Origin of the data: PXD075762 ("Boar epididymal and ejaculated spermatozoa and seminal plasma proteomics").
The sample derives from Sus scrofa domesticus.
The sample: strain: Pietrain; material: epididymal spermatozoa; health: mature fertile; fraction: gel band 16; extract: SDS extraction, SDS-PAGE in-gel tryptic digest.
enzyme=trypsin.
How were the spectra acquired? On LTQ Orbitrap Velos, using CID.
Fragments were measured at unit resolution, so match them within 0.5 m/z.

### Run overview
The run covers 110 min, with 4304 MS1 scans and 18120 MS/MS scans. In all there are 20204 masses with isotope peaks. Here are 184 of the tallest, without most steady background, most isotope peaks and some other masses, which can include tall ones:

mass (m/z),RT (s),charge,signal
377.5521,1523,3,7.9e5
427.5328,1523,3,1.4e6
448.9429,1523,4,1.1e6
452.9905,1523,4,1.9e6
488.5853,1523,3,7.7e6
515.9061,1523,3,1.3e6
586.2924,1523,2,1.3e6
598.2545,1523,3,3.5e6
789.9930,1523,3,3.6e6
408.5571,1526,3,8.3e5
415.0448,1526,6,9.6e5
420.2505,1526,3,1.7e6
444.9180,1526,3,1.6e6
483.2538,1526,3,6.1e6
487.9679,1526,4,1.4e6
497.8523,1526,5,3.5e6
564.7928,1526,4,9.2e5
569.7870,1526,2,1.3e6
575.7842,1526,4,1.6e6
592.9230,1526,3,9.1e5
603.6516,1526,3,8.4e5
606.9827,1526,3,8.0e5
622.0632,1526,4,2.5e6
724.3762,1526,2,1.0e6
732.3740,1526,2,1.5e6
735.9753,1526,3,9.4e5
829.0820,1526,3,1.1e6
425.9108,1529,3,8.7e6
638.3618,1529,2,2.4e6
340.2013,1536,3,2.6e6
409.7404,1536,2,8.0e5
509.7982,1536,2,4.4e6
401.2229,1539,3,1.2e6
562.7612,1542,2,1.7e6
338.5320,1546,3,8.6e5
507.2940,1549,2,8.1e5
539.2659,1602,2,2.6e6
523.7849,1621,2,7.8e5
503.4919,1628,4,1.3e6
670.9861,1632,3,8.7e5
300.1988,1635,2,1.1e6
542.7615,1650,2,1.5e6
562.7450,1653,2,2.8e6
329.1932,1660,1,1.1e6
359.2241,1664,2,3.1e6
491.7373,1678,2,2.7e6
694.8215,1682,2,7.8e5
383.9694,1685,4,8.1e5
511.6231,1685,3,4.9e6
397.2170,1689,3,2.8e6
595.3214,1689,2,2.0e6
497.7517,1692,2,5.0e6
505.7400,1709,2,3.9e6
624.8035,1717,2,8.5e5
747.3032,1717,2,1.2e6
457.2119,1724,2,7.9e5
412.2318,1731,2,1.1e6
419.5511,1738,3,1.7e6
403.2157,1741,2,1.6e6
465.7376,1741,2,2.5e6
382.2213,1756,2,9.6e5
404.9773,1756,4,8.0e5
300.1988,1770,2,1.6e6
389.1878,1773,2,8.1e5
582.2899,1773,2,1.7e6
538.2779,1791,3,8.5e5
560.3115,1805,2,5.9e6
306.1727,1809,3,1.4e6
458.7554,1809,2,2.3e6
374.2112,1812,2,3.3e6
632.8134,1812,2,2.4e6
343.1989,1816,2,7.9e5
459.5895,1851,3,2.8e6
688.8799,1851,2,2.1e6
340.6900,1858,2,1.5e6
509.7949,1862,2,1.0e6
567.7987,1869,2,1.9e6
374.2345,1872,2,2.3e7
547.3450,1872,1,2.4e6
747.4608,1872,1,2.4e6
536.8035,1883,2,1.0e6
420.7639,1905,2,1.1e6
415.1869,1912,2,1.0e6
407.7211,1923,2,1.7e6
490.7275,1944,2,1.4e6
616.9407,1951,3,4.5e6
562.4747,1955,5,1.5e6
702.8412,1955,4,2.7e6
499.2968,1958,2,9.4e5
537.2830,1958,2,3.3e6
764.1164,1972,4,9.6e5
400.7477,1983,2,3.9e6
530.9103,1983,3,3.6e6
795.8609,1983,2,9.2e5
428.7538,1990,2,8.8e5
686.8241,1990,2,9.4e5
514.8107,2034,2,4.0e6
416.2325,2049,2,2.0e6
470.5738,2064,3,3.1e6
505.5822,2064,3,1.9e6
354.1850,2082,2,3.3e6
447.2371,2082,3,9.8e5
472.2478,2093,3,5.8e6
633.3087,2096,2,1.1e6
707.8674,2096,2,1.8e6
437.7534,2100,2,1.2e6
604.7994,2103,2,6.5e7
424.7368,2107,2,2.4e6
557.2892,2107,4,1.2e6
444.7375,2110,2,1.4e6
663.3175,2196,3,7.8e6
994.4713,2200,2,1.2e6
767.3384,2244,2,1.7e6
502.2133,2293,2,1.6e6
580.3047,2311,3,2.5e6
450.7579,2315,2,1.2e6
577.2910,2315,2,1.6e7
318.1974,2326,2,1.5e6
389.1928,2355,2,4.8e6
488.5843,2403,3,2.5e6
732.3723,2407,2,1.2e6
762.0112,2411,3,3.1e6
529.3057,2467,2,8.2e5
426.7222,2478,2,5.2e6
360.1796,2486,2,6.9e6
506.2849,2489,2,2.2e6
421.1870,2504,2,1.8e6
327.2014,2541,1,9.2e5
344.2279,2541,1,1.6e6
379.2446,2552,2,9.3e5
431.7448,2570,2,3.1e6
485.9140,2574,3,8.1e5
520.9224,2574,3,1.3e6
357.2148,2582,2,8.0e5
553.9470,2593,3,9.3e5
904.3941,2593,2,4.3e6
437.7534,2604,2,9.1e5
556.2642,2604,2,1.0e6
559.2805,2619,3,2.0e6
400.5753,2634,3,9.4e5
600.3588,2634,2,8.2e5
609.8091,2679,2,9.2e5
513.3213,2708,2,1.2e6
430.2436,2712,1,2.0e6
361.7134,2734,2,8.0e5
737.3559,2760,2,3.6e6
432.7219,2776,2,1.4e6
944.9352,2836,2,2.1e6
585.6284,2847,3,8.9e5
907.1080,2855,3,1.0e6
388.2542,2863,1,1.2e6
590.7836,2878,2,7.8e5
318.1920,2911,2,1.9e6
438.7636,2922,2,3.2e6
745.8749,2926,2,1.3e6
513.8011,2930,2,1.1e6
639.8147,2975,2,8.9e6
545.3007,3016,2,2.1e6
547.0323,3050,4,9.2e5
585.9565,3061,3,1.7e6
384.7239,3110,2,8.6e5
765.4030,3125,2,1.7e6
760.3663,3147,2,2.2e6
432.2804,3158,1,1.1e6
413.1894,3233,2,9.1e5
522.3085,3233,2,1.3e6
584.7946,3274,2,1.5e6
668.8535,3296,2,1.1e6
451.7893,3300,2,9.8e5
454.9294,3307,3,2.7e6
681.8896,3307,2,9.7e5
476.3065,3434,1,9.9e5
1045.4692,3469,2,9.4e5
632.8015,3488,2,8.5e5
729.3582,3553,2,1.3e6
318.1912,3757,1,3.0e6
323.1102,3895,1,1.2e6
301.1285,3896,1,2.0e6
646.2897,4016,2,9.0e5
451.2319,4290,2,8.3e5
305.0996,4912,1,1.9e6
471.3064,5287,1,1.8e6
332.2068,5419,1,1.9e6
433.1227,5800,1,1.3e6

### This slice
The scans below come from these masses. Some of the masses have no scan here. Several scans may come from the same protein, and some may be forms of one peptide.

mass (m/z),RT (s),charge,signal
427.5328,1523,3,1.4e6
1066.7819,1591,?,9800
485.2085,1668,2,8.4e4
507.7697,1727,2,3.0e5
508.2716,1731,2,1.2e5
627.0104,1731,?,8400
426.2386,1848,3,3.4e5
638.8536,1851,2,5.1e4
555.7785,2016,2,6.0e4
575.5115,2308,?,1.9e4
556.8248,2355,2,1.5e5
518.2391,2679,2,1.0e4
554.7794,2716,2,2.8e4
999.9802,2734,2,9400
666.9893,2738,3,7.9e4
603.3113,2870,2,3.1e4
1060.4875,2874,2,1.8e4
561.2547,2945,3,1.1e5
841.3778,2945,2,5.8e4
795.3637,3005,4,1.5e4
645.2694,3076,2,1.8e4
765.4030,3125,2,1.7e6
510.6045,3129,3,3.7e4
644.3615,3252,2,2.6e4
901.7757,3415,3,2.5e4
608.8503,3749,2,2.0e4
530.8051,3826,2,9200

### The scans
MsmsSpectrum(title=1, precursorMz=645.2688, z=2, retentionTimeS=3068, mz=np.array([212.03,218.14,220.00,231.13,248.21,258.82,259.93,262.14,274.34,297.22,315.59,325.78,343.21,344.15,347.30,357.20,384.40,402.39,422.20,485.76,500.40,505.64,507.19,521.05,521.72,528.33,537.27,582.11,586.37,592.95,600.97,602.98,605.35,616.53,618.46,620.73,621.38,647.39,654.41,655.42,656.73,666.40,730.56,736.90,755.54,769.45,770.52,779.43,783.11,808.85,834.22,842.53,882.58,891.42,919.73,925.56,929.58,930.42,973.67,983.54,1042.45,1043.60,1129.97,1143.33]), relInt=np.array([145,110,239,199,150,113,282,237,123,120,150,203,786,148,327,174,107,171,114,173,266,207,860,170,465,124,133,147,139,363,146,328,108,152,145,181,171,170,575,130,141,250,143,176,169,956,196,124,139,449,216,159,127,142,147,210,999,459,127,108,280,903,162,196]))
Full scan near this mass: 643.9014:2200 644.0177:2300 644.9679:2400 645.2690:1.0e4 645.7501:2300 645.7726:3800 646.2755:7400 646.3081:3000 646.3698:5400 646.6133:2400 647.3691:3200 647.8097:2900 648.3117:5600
Best hit: C[Carbamidomethyl]SLC[Carbamidomethyl]DFC[Carbamidomethyl]SLK 0.99
Fragment matches:
- 347.30: y3
- 507.19: y4
- 654.41: y5
- 769.45: y6
- 929.58: y7
- 1042.45: y8
- 521.72: y8++
- 248.21: b2
- 521.05: b4
- 783.11: b6
- 1143.33: b9
- 343.21: b3-H2O
- 220.00: a2
- 655.42: y5 iso1
- 770.52: y6 iso1
- 930.42: y7 iso1

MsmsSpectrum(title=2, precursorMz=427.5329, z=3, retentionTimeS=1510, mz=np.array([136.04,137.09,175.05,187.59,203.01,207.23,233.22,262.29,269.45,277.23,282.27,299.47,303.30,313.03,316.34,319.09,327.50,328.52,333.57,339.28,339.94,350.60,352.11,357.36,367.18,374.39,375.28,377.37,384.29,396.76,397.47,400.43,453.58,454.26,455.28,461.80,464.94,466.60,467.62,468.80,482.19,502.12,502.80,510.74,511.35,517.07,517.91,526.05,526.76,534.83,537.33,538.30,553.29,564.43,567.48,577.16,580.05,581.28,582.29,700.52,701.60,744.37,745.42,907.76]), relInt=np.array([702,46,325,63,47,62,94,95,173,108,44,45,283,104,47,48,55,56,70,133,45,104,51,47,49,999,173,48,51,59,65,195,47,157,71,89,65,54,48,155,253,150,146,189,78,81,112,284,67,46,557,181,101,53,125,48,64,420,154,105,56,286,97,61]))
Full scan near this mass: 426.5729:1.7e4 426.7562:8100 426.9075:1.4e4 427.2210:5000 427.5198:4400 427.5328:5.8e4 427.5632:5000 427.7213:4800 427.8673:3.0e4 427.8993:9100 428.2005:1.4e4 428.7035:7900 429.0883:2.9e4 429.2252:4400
Best hit: C[Pyro-carbamidomethyl]SNHVYYAKR 0.75 / none of these 0.25
Fragment matches:
- 175.05: y1
- 303.30: y2
- 374.39: y3
- 537.33: y4
- 269.45: y4++
- 700.52: y5
- 400.43: y6++
- 468.80: y7++
- 313.03: y7+++
- 526.05: y8++
- 482.19: b4
- 581.28: b5
- 744.37: b6
- 357.36: y3-NH3
- 454.26: b7++ or a4
- 136.04: Imm-Y
- 375.28: y3 iso1
- 538.30: y4 iso1
- 582.29: b5 iso1
- 701.60: y5 iso1
- 745.42: b6 iso1

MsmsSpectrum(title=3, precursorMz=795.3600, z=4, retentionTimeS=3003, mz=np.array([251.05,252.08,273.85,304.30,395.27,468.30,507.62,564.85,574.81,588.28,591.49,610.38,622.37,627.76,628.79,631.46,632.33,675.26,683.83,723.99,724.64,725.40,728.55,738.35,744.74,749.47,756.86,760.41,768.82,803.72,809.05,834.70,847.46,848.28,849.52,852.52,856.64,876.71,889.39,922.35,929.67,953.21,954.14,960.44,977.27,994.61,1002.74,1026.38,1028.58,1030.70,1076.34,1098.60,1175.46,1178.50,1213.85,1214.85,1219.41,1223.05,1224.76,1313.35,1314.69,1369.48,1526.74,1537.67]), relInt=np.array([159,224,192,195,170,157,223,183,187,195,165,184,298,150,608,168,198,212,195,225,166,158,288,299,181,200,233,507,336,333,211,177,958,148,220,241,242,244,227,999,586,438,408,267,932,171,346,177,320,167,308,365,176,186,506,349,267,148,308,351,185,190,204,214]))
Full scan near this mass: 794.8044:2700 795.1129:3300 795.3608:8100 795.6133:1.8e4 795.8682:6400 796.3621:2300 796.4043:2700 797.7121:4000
Best hit: HLAAC[Carbamidomethyl]SLC[Carbamidomethyl]DFC[Carbamidomethyl]SLKLEQ[Deamidated]C[Carbamidomethyl]HSETNLQR 0.45 / HLAAC[Carbamidomethyl]SLC[Carbamidomethyl]DFC[Carbamidomethyl]SLKLEQC[Carbamidomethyl]HSETN[Deamidated]LQR 0.10 / HLAAC[Carbamidomethyl]SLC[Carbamidomethyl]DFC[Carbamidomethyl]SLKLEQC[Carbamidomethyl]HSETNLQ[Deamidated]R 0.05 / none of these 0.40
These differ only in where the modification sits.
Fragment matches for the leading candidate:
- 631.46: y5
- 760.41: y6
- 847.46: y7
- 922.35: y15++
- 1002.74: y16++
- 1076.34: y17++
- 1213.85: y19++
- 1313.35: y21++
- 929.67: y22+++
- 251.05: b2
- 1028.58: b9
- 1175.46: b10
- 588.28: b10++
- 768.82: b13++
- 889.39: b15++
- 304.30: b3-H2O
- 622.37: b6-H2O
- 953.21: y23+++ or b16++
- 848.28: y7 iso1

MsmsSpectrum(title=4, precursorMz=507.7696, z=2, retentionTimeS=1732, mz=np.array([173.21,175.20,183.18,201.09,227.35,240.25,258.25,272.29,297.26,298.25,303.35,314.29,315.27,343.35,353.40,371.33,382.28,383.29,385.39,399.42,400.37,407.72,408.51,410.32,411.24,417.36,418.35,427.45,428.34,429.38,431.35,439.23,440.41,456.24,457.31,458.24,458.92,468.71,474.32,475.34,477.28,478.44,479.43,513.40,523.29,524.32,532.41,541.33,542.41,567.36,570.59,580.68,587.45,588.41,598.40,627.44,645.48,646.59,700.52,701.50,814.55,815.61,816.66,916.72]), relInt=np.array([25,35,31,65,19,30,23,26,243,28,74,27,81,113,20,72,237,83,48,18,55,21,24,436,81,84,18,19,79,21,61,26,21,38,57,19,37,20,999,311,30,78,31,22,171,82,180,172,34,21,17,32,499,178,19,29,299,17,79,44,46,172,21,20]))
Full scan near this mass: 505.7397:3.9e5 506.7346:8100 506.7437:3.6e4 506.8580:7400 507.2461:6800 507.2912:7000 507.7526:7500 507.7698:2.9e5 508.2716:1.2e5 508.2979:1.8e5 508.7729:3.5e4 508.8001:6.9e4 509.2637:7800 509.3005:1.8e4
Best hit: EANLLGNQR 0.99
Fragment matches:
- 175.20: y1
- 303.35: y2
- 417.36: y3
- 474.32: y4
- 587.45: y5
- 700.52: y6
- 814.55: y7
- 315.27: b3
- 428.34: b4
- 541.33: b5
- 598.40: b6
- 457.31: y4-NH3
- 183.18: b2-H2O
- 297.26: b3-H2O
- 410.32: b4-H2O
- 173.21: a2
- 513.40: a5
- 411.24: b4-H2O iso1
- 418.35: y3 iso1
- 429.38: b4 iso1
- 458.24: y4-NH3 iso1
- 475.34: y4 iso1
- 542.41: b5 iso1
- 588.41: y5 iso1
- 701.50: y6 iso1

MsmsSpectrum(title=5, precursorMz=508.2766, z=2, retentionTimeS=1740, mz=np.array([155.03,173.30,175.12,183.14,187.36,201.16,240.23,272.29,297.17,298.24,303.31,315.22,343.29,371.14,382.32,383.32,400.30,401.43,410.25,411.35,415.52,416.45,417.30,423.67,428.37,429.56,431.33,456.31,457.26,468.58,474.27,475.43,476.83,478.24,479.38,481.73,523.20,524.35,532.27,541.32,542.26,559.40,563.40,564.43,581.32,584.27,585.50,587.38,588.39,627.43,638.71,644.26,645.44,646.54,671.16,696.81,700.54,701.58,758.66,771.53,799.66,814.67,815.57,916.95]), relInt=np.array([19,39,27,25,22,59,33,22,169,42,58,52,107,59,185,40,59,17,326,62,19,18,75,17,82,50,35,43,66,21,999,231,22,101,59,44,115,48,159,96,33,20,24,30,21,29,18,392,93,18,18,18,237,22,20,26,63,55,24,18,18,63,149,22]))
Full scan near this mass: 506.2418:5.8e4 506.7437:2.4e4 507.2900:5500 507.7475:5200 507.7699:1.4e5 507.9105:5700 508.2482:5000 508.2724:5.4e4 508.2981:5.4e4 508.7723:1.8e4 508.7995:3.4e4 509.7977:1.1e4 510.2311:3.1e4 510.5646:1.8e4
Best hit: EANLLGNQR selected as M+1 0.90
Fragment matches:
- 175.12: y1
- 303.31: y2
- 417.30: y3
- 474.27: y4
- 587.38: y5
- 700.54: y6
- 814.67: y7
- 201.16: b2
- 315.22: b3
- 428.37: b4
- 541.32: b5
- 456.31: y4-H2O
- 457.26: y4-NH3
- 183.14: b2-H2O
- 297.17: b3-H2O
- 410.25: b4-H2O
- 523.20: b5-H2O
- 581.32: b6-NH3
- 173.30: a2
- 475.43: y4 iso1
- 542.26: b5 iso1
- 588.39: y5 iso1

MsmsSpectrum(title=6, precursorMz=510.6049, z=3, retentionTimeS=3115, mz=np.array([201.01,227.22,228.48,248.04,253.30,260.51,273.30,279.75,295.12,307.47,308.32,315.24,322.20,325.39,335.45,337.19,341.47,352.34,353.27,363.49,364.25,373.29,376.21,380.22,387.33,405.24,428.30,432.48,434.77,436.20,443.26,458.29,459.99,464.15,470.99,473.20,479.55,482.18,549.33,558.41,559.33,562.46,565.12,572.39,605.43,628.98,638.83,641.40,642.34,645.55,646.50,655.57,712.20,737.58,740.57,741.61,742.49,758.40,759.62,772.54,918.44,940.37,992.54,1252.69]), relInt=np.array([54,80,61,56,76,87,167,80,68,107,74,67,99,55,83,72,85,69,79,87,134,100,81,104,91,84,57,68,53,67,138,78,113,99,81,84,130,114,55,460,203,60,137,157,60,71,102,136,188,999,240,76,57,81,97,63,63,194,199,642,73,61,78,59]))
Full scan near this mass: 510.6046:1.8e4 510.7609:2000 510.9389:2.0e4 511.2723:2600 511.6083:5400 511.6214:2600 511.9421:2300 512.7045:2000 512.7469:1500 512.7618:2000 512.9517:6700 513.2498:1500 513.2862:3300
Best hit: C[Carbamidomethyl]SQPVSILSPNSLK 0.99
Fragment matches:
- 260.51: y2
- 558.41: y5
- 279.75: y5++
- 645.55: y6
- 758.40: y7
- 380.22: y7++
- 248.04: b2
- 376.21: b3
- 473.20: b4
- 572.39: b5
- 772.54: b7
- 740.57: y7-H2O
- 470.99: y9-H2O++
- 641.40: b6-H2O
- 1252.69: b12-H2O
- 443.26: b8++ or y4-H2O
- 642.34: y12++ or b6-NH3
- 559.33: y5 iso1
- 646.50: y6 iso1

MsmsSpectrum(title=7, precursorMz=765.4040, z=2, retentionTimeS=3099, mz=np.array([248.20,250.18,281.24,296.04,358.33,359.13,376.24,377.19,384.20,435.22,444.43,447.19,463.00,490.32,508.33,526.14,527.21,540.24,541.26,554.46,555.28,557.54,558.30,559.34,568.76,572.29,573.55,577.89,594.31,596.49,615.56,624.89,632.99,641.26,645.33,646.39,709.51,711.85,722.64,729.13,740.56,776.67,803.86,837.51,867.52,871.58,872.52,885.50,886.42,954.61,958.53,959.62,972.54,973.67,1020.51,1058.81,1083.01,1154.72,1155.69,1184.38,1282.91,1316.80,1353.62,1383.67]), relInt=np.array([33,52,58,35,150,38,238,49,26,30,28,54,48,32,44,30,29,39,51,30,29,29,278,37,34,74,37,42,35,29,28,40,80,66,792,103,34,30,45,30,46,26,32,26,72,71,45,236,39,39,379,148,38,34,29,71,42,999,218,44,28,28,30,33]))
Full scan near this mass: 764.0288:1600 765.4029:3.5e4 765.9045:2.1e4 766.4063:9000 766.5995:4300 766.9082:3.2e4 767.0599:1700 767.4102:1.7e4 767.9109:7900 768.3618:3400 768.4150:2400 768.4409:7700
The same neutral mass as scan 6, at another charge and at about the same time. The peaks in common include scan 6's b2, b3, b5, y5 and y6.
Best hit: C[Carbamidomethyl]SQPVSILSPNSLK 0.99
Fragment matches:
- 558.30: y5
- 645.33: y6
- 871.58: y8
- 958.53: y9
- 1154.72: y11
- 577.89: y11++
- 1282.91: y12
- 248.20: b2
- 376.24: b3
- 572.29: b5
- 885.50: b8
- 972.54: b9
- 1383.67: b13
- 541.26: y5-NH3
- 740.56: y7-H2O
- 632.99: y12-H2O++
- 358.33: b3-H2O
- 641.26: b6-H2O
- 867.52: b8-H2O
- 954.61: b9-H2O
- 377.19: b3 iso1
- 559.34: y5 iso1
- 646.39: y6 iso1
- 872.52: y8 iso1
- 886.42: b8 iso1
- 959.62: y9 iso1
- 1155.69: y11 iso1

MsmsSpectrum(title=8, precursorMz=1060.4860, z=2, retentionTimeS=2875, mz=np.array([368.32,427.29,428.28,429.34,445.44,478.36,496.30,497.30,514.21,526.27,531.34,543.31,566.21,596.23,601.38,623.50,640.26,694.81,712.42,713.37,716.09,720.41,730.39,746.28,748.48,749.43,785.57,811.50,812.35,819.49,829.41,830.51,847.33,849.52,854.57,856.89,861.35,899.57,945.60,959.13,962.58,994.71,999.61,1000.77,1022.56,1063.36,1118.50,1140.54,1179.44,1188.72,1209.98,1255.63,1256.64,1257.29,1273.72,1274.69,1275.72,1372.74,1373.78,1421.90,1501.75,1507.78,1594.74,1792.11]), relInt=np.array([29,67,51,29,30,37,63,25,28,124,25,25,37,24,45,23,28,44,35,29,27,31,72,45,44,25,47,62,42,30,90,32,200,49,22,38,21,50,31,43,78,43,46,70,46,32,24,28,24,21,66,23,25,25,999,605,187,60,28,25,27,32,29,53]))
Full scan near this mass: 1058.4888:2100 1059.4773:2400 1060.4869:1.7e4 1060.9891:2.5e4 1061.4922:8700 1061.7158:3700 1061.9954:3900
Best hit: EVDTSSEVPITTM[Oxidation]TSPVSSH 0.99
Fragment matches:
- 526.27: y5
- 861.35: y8
- 962.58: y9
- 1273.72: y12
- 1372.74: y13
- 1501.75: y14
- 445.44: b4
- 748.48: b7
- 847.33: b8
- 1507.78: b14
- 1594.74: b15
- 1255.63: y12-H2O
- 427.29: b4-H2O
- 514.21: b5-H2O
- 601.38: b6-H2O
- 730.39: b7-H2O
- 829.41: b8-H2O
- 1140.54: b11-H2O
- 720.41: a7
- 819.49: a8
- 749.43: b7 iso1
- 830.51: b8-H2O iso1
- 1274.69: y12 iso1
- 1373.78: y13 iso1

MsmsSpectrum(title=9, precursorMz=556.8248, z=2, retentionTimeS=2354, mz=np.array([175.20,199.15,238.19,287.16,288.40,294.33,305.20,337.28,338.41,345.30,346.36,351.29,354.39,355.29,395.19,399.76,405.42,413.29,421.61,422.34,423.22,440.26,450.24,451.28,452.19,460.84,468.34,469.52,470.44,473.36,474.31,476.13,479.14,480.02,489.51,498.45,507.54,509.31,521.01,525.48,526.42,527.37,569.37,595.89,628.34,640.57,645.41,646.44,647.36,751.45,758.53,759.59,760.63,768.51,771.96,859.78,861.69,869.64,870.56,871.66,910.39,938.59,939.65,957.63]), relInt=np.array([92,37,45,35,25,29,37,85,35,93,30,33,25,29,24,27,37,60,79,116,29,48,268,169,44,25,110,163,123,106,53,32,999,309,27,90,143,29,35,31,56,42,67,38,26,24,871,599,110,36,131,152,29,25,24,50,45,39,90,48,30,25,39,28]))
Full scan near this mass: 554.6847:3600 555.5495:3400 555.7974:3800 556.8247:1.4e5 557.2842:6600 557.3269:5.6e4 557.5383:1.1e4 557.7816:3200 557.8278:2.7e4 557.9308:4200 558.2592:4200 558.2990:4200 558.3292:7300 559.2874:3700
Best hit: VGPTITAQGIR 0.99
Fragment matches:
- 175.20: y1
- 345.30: y3
- 473.36: y4
- 645.41: y6
- 758.53: y7
- 479.14: y9++
- 507.54: y10++
- 355.29: b4
- 468.34: b5
- 569.37: b6
- 640.57: b7
- 768.51: b8
- 526.42: y5-H2O
- 939.65: y9-NH3
- 498.45: y10-H2O++
- 337.28: b4-H2O
- 450.24: b5-H2O
- 751.45: b8-NH3

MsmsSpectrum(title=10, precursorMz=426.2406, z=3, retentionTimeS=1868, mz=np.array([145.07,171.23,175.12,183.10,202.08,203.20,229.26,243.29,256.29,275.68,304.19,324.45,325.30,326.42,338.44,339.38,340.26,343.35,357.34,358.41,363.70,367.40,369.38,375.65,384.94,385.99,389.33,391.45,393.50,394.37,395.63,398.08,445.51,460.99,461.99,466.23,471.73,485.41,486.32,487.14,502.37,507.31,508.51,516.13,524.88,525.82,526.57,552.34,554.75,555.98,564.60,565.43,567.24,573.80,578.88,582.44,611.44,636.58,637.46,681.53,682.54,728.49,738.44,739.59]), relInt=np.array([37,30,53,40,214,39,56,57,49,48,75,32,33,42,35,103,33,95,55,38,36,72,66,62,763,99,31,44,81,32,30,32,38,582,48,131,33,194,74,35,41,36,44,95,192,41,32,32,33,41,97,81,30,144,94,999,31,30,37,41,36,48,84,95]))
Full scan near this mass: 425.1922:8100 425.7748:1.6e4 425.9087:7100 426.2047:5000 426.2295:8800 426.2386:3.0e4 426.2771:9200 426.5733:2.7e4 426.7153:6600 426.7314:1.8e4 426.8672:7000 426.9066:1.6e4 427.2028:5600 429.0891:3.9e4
Best hit: IIEKWVDFAR 0.98
Fragment matches:
- 175.12: y1
- 460.99: y7++
- 582.44: y9++
- 384.94: b6++
- 516.13: b8++
- 466.23: b4-H2O
- 573.80: y9-NH3++ or y9-H2O++

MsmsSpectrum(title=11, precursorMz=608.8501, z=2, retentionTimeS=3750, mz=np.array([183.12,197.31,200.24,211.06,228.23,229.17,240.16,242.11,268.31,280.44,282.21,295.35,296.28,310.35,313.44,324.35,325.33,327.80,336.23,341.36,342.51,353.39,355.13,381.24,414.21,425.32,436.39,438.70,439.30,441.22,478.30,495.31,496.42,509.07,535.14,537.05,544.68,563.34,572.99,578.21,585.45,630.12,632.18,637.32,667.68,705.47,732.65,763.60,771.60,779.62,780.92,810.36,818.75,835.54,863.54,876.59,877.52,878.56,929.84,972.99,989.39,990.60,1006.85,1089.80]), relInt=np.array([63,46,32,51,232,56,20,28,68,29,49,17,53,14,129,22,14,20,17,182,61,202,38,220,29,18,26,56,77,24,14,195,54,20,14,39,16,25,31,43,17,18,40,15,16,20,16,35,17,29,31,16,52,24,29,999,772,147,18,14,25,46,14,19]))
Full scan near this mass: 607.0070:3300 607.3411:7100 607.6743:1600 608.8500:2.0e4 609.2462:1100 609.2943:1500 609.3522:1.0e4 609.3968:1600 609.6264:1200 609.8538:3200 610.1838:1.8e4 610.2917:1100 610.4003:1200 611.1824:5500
Best hit: GAVIPFGESVLK 0.99
Fragment matches:
- 779.62: y7
- 876.59: y8
- 495.31: y9++
- 228.23: b3
- 341.36: b4
- 381.24: y7-H2O++
- 200.24: a3
- 313.44: a4

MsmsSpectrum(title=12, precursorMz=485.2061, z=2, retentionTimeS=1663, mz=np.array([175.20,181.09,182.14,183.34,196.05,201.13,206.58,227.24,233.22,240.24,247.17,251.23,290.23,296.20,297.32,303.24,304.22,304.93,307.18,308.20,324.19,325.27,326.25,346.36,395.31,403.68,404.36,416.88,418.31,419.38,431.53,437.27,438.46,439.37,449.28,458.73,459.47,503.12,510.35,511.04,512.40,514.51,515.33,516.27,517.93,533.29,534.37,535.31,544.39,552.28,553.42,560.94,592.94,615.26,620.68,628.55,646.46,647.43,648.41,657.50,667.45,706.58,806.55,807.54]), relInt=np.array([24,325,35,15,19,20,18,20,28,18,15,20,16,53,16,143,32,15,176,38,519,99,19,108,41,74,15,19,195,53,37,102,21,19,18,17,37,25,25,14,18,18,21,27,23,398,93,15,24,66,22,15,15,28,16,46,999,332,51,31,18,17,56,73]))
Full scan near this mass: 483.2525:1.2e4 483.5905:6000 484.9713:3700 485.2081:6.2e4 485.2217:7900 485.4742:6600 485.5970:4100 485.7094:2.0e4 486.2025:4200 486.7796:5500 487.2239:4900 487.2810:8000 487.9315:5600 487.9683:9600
Best hit: YC[Carbamidomethyl]LDN[Deamidated]GAR 0.95
Fragment matches:
- 175.20: y1
- 303.24: y3
- 418.31: y4
- 533.29: y5
- 646.46: y6
- 806.55: y7
- 324.19: b2
- 437.27: b3
- 552.28: b4
- 515.33: y5-H2O
- 516.27: y5-NH3
- 307.18: b2-NH3
- 296.20: a2
- 438.46: b3 iso1
- 534.37: y5 iso1
- 553.42: b4 iso1
- 647.43: y6 iso1

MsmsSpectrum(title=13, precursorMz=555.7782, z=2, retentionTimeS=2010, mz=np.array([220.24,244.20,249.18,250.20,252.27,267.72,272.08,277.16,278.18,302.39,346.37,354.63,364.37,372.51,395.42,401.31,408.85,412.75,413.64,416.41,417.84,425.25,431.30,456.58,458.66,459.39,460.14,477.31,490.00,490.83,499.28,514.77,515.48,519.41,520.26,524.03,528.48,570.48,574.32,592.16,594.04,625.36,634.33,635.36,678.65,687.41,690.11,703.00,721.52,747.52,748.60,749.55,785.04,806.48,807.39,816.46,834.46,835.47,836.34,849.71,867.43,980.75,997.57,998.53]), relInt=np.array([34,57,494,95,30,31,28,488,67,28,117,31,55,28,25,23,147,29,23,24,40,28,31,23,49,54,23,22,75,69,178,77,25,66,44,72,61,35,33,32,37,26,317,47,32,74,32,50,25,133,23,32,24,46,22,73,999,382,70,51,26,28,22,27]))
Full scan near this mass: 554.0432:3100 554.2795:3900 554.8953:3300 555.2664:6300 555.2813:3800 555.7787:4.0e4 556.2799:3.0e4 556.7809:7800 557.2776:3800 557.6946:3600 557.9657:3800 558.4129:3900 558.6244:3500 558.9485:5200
Best hit: IYSLDM[Oxidation]QPK 0.99
Fragment matches:
- 244.20: y2
- 634.33: y5
- 747.52: y6
- 834.46: y7
- 997.57: y8
- 499.28: y8++
- 277.16: b2
- 364.37: b3
- 477.31: b4
- 867.43: b7
- 816.46: y7-H2O
- 408.85: y7-H2O++
- 346.37: b3-H2O
- 459.39: b4-H2O
- 574.32: b5-H2O
- 249.18: a2
- 635.36: y5 iso1
- 748.60: y6 iso1
- 835.47: y7 iso1

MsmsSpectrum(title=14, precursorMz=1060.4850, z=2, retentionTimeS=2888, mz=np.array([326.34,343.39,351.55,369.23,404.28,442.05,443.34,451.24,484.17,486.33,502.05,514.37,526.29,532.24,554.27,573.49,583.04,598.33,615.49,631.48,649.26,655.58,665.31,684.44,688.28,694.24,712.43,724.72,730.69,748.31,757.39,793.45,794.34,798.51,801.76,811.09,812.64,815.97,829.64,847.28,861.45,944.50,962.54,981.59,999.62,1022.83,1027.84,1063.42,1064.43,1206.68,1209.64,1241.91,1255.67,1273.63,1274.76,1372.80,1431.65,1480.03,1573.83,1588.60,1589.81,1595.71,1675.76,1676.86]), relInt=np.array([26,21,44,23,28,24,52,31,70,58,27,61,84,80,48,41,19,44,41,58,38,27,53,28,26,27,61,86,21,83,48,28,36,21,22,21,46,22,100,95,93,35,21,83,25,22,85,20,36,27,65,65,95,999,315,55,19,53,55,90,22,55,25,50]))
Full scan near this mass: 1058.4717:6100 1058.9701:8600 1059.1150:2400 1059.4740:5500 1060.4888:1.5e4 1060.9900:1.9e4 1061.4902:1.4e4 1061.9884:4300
Same precursor as scan 8 and at about the same time. Shared peaks include that scan's b7, b8, y5, y8, y9, y12 and y13.
Best hit: EVDTSSEVPITTM[Oxidation]TSPVSSH 0.90
Fragment matches:
- 526.29: y5
- 861.45: y8
- 962.54: y9
- 1063.42: y10
- 1273.63: y12
- 1372.80: y13
- 1588.60: y15
- 1675.76: y16
- 532.24: b5
- 748.31: b7
- 847.28: b8
- 1255.67: y12-H2O
- 829.64: y16-H2O++
- 514.37: b5-H2O
- 1274.76: y12 iso1

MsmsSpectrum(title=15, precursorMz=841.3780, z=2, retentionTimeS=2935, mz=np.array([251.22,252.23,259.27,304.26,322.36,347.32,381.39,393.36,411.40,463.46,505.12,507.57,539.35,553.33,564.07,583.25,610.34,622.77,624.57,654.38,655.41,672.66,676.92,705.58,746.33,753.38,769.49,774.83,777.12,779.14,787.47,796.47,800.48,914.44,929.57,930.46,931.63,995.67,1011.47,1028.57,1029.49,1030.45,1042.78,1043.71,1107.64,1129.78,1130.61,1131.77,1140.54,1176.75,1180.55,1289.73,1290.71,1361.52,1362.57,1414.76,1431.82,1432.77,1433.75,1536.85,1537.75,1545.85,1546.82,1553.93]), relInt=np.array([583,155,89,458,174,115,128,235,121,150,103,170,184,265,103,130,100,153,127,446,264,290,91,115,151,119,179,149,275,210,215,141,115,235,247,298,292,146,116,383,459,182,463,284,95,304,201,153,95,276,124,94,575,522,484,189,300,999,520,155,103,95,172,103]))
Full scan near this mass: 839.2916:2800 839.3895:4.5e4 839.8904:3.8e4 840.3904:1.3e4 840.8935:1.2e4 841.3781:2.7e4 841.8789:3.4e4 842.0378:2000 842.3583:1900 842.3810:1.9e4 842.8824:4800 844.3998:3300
Relative to scan 1, the neutral mass is about 392.22 Da heavier. Shared peaks include scan 1's y3, y4, y5, y6, y7 and y8.
Best hit: HLAAC[Carbamidomethyl]SLC[Carbamidomethyl]DFC[Carbamidomethyl]SLK 0.99
Fragment matches:
- 347.32: y3
- 507.57: y4
- 654.38: y5
- 769.49: y6
- 929.57: y7
- 1042.78: y8
- 1129.78: y9
- 1289.73: y10
- 1431.82: y12
- 251.22: b2
- 322.36: b3
- 393.36: b4
- 553.33: b5
- 753.38: b7
- 1028.57: b9
- 1414.76: y12-NH3
- 304.26: b3-H2O
- 1043.71: y8 iso1
- 1130.61: y9 iso1

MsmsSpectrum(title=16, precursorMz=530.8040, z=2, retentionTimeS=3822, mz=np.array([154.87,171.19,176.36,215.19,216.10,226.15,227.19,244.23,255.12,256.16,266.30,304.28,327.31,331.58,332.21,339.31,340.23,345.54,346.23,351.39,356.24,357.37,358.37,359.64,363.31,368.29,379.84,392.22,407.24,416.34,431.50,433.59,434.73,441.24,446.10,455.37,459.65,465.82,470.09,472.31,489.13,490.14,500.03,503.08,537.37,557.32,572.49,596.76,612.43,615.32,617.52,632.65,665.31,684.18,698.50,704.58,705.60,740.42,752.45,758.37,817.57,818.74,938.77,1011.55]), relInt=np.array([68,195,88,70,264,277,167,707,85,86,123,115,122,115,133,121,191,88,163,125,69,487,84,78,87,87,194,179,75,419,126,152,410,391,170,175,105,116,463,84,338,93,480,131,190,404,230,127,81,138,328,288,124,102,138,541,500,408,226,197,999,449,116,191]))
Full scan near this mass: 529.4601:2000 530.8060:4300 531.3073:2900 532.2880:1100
Best hit: NELSFILPK 0.90
Fragment matches:
- 357.37: y3
- 617.52: y5
- 704.58: y6
- 226.15: b2-H2O
- 340.23: b3-NH3
- 244.23: y2 or b2
- 339.31: b3-H2O or y3-H2O
- 817.57: y7 or b7
- 358.37: y3 iso1

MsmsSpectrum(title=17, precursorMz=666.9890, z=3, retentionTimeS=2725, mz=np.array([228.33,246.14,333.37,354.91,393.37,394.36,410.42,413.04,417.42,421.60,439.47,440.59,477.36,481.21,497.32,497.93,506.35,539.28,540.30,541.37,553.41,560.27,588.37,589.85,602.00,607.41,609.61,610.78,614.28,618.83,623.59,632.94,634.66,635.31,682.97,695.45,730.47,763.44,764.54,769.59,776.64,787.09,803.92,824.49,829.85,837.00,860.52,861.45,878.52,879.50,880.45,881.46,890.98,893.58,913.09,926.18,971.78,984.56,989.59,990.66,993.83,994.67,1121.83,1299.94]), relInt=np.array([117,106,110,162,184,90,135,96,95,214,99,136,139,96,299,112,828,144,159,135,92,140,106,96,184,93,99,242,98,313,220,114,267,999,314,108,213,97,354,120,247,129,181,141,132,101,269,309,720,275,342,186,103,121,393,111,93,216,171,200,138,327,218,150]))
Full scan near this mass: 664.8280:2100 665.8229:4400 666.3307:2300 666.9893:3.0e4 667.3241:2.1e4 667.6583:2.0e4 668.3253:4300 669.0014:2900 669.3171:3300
Best hit: DLVHTEGQLQNEEIM[Oxidation]AR 0.99
Fragment matches:
- 246.14: y2
- 393.37: y3
- 506.35: y4
- 635.31: y5
- 764.54: y6
- 878.52: y7
- 560.27: y9++
- 695.45: b6
- 880.45: b8
- 497.32: b9++
- 1121.83: b10
- 682.97: b12++
- 803.92: b14++
- 913.09: b16++
- 228.33: y2-H2O
- 860.52: y7-H2O
- 861.45: y7-NH3
- 609.61: b11-H2O++
- 879.50: y7 iso1
- 881.46: b8 iso1

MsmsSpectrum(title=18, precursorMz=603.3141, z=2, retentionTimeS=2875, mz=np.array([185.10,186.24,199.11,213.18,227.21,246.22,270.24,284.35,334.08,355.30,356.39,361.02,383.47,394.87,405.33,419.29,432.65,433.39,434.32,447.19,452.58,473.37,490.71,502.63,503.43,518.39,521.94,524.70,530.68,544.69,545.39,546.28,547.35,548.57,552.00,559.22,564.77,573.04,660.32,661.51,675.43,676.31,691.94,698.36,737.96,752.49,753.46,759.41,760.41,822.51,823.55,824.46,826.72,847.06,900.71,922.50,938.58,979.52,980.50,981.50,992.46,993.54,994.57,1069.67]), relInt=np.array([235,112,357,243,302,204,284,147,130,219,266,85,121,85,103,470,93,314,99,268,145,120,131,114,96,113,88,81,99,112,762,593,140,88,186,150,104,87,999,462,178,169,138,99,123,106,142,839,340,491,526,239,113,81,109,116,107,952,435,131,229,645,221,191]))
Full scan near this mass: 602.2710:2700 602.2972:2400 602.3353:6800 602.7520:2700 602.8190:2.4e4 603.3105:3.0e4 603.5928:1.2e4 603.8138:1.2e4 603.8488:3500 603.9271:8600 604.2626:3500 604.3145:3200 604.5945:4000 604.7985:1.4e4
Best hit: LLGYVDPSDAR 0.99
Fragment matches:
- 246.22: y2
- 545.39: y5
- 660.32: y6
- 759.41: y7
- 922.50: y8
- 979.52: y9
- 227.21: b2
- 284.35: b3
- 447.19: b4
- 199.11: a2
- 419.29: a4
- 518.39: a5
- 661.51: y6 iso1
- 760.41: y7 iso1
- 980.50: y9 iso1

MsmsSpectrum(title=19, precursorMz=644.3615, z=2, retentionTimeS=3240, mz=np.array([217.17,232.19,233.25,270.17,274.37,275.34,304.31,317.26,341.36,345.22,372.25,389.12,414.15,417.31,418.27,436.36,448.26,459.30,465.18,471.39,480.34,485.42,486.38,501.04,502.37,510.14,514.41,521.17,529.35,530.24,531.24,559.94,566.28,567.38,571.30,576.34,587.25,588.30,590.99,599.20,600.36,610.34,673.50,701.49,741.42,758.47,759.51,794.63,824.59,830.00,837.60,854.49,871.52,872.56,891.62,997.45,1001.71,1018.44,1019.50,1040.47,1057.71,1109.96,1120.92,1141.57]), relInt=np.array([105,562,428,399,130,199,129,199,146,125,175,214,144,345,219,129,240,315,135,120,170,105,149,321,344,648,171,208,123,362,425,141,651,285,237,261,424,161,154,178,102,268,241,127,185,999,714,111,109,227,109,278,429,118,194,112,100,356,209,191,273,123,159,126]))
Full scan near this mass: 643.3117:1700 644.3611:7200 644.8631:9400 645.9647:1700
Best hit: GVIFINGQNLGR 0.99
Fragment matches:
- 232.19: y2
- 345.22: y3
- 459.30: y4
- 587.25: y5
- 758.47: y7
- 871.52: y8
- 436.36: y8++
- 1018.44: y9
- 510.14: y9++
- 566.28: y10++
- 270.17: b3
- 417.31: b4
- 530.24: b5
- 701.49: b7
- 741.42: y7-NH3
- 854.49: y8-NH3
- 502.37: a5
- 588.30: y5 iso1
- 872.56: y8 iso1
- 1019.50: y9 iso1

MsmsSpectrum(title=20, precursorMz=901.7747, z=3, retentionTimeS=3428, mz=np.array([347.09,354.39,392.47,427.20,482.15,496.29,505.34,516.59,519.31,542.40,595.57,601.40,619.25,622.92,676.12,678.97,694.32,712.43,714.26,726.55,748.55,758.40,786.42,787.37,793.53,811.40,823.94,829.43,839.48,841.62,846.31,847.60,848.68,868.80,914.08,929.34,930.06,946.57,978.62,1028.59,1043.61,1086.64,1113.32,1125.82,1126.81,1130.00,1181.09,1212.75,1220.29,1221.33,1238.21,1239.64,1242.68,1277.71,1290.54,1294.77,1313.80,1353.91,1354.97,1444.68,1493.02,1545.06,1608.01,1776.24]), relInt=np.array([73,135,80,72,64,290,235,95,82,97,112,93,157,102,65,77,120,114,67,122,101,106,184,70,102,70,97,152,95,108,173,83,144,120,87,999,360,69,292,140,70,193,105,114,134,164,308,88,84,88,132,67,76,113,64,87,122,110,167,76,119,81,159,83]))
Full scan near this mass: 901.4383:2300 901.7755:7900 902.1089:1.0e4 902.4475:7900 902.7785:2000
Best hit: EVDTSSEVPITTMTSPVSSHITATGR 0.99
Fragment matches:
- 505.34: y5
- 1028.59: y10
- 1212.75: y12
- 1313.80: y13
- 1444.68: y14
- 823.94: y16++
- 978.62: y19++
- 1086.64: y21++
- 1130.00: y22++
- 1181.09: y23++
- 1238.21: y24++
- 619.25: b6
- 601.40: y6-NH3
- 427.20: b4-H2O
- 1242.68: b12-NH3
- 829.43: b8-H2O or b16-H2O++
- 929.34: y18++ or y9

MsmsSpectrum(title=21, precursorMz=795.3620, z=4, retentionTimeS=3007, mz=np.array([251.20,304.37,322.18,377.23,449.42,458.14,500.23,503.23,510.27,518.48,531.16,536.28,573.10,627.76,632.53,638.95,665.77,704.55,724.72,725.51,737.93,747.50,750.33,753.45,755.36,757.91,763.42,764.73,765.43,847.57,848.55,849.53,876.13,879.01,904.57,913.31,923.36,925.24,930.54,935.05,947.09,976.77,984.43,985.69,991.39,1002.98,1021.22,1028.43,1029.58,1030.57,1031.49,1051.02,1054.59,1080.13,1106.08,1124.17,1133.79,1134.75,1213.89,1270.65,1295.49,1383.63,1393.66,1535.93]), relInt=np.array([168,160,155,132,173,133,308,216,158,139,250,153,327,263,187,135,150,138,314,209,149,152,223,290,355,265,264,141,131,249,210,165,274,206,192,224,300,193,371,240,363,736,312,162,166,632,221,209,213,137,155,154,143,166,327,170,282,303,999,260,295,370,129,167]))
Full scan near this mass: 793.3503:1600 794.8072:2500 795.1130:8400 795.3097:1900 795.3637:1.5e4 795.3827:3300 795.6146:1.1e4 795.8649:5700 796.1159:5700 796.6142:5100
Best hit: HLAAC[Carbamidomethyl]SLC[Carbamidomethyl]DFC[Carbamidomethyl]SLKLEQC[Carbamidomethyl]HSETNLQ[Deamidated]R 0.45 / HLAAC[Carbamidomethyl]SLC[Carbamidomethyl]DFC[Carbamidomethyl]SLKLEQC[Carbamidomethyl]HSETN[Deamidated]LQR 0.45
These differ only in where the modification sits.
Fragment matches for the leading candidate:
- 531.16: y4
- 632.53: y5
- 985.69: y8
- 573.10: y9++
- 879.01: y14++
- 1133.79: y18++
- 1213.89: y19++
- 876.13: y21+++
- 1393.66: y22++
- 976.77: y24+++
- 251.20: b2
- 322.18: b3
- 753.45: b7
- 377.23: b7++
- 913.31: b8
- 1028.43: b9
- 304.37: y2 or b3-H2O

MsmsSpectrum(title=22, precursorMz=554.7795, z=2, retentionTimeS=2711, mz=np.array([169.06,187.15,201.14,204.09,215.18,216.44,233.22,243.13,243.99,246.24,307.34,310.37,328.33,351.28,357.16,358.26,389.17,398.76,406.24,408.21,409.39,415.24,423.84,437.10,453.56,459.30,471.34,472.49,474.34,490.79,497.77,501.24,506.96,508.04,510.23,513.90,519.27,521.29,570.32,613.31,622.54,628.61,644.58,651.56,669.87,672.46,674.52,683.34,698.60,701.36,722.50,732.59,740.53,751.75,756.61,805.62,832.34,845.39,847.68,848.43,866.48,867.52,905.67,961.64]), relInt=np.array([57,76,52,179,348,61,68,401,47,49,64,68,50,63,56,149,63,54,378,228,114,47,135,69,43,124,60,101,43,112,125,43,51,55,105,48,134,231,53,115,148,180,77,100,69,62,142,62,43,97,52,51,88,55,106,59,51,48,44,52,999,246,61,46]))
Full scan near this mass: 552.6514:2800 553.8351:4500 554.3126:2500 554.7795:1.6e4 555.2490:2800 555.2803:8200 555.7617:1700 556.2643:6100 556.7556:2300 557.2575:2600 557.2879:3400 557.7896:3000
Best hit: LEDETLGFGK 0.99
Fragment matches:
- 204.09: y2
- 351.28: y3
- 408.21: y4
- 521.29: y5
- 622.54: y6
- 866.48: y8
- 243.13: b2
- 358.26: b3
- 701.36: b6
- 187.15: y2-NH3
- 848.43: y8-H2O
- 570.32: b5-H2O
- 683.34: b6-H2O
- 215.18: a2
- 459.30: a4
- 867.52: y8 iso1

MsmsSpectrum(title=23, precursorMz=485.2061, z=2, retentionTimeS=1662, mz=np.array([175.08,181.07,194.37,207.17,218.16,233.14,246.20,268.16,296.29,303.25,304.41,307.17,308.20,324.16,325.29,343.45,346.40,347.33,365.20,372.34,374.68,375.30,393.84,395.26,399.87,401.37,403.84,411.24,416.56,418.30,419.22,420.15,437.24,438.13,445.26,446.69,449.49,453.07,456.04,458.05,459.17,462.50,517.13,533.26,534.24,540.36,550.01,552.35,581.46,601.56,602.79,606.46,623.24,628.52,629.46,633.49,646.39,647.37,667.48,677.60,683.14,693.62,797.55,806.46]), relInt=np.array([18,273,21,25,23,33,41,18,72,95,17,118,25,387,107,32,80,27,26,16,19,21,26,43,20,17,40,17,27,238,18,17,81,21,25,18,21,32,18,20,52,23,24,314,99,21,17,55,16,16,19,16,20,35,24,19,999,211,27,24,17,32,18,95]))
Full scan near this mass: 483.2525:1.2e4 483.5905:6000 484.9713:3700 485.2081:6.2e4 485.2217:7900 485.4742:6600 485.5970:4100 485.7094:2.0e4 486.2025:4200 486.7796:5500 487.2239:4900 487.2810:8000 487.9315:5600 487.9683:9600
The same precursor as scan 12 and at about the same time. Shared peaks include scan 12's b2, b3, b4, y3, y4, y5, y6 and y7.
Best hit: YC[Carbamidomethyl]LDN[Deamidated]GAR 0.99
Fragment matches:
- 246.20: y2
- 303.25: y3
- 418.30: y4
- 533.26: y5
- 646.39: y6
- 806.46: y7
- 403.84: y7++
- 324.16: b2
- 437.24: b3
- 552.35: b4
- 307.17: b2-NH3
- 296.29: a2
- 438.13: b3 iso1
- 647.37: y6 iso1

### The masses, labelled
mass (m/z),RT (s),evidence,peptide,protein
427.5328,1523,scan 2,C[Pyro-carbamidomethyl]SNHVYYAKR (uncertain),"ACRBP, if the peptide is right"
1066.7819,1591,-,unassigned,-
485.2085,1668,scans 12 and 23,YC[Carbamidomethyl]LDN[Deamidated]GAR,PGK2
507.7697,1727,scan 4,EANLLGNQR,Uncharacterized protein (A0A8D0JYD7)
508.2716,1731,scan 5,EANLLGNQR selected as M+1,Uncharacterized protein (A0A8D0JYD7)
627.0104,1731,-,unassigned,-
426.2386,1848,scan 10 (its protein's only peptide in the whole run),IIEKWVDFAR,BCKDK (rests on one peptide)
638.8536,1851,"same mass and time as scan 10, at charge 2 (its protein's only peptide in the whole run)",IIEKWVDFAR,BCKDK (rests on one peptide)
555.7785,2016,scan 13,IYSLDM[Oxidation]QPK,Uncharacterized protein (I3LVS2)
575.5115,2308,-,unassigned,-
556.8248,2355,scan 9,VGPTITAQGIR,PPEF1
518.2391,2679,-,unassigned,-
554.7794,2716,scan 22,LEDETLGFGK,ACRBP
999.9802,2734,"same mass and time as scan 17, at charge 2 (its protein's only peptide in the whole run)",DLVHTEGQLQNEEIM[Oxidation]AR,Intraflagellar transport protein 25 homolog (A0A480TV24) (rests on one peptide)
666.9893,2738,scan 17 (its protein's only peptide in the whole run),DLVHTEGQLQNEEIM[Oxidation]AR,Intraflagellar transport protein 25 homolog (A0A480TV24) (rests on one peptide)
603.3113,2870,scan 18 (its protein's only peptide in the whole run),LLGYVDPSDAR,PEMT (rests on one peptide)
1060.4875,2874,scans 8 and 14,EVDTSSEVPITTM[Oxidation]TSPVSSH,ACRBP
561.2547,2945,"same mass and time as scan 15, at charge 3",HLAAC[Carbamidomethyl]SLC[Carbamidomethyl]DFC[Carbamidomethyl]SLK,ACRBP
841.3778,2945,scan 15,HLAAC[Carbamidomethyl]SLC[Carbamidomethyl]DFC[Carbamidomethyl]SLK,ACRBP
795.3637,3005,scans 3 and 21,HLAAC[Carbamidomethyl]SLC[Carbamidomethyl]DFC[Carbamidomethyl]SLKLEQC[Carbamidomethyl]HSETNLQ[Deamidated]R (site uncertain),ACRBP
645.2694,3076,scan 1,C[Carbamidomethyl]SLC[Carbamidomethyl]DFC[Carbamidomethyl]SLK,ACRBP
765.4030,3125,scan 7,C[Carbamidomethyl]SQPVSILSPNSLK,ACRBP
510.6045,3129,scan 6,C[Carbamidomethyl]SQPVSILSPNSLK,ACRBP
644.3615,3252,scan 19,GVIFINGQNLGR,Uncharacterized protein (I3LVS2)
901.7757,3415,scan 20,EVDTSSEVPITTMTSPVSSHITATGR,ACRBP
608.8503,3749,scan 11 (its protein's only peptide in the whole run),GAVIPFGESVLK,GRAM domain-containing protein (A0A8D1KRD3) (rests on one peptide)
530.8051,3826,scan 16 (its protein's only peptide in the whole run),NELSFILPK,ABC transporter domain-containing protein (A0A8D0NMV1) (rests on one peptide)

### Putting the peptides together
- Scans 1, 6, 7, 8, 14, 15, 20, 21 and 22: 7 peptides of Acrosin-binding protein (ACRBP, Q29016). These scans cover residues 123-162, 345-354 and 364-389 of its 539 residues. Scans 2 and 3 may belong here too.
- Scans 13 and 19: 2 peptides of Uncharacterized protein (LOC110255463, I3LVS2). These scans cover residues 525-533 and 579-590 of its 655 residues.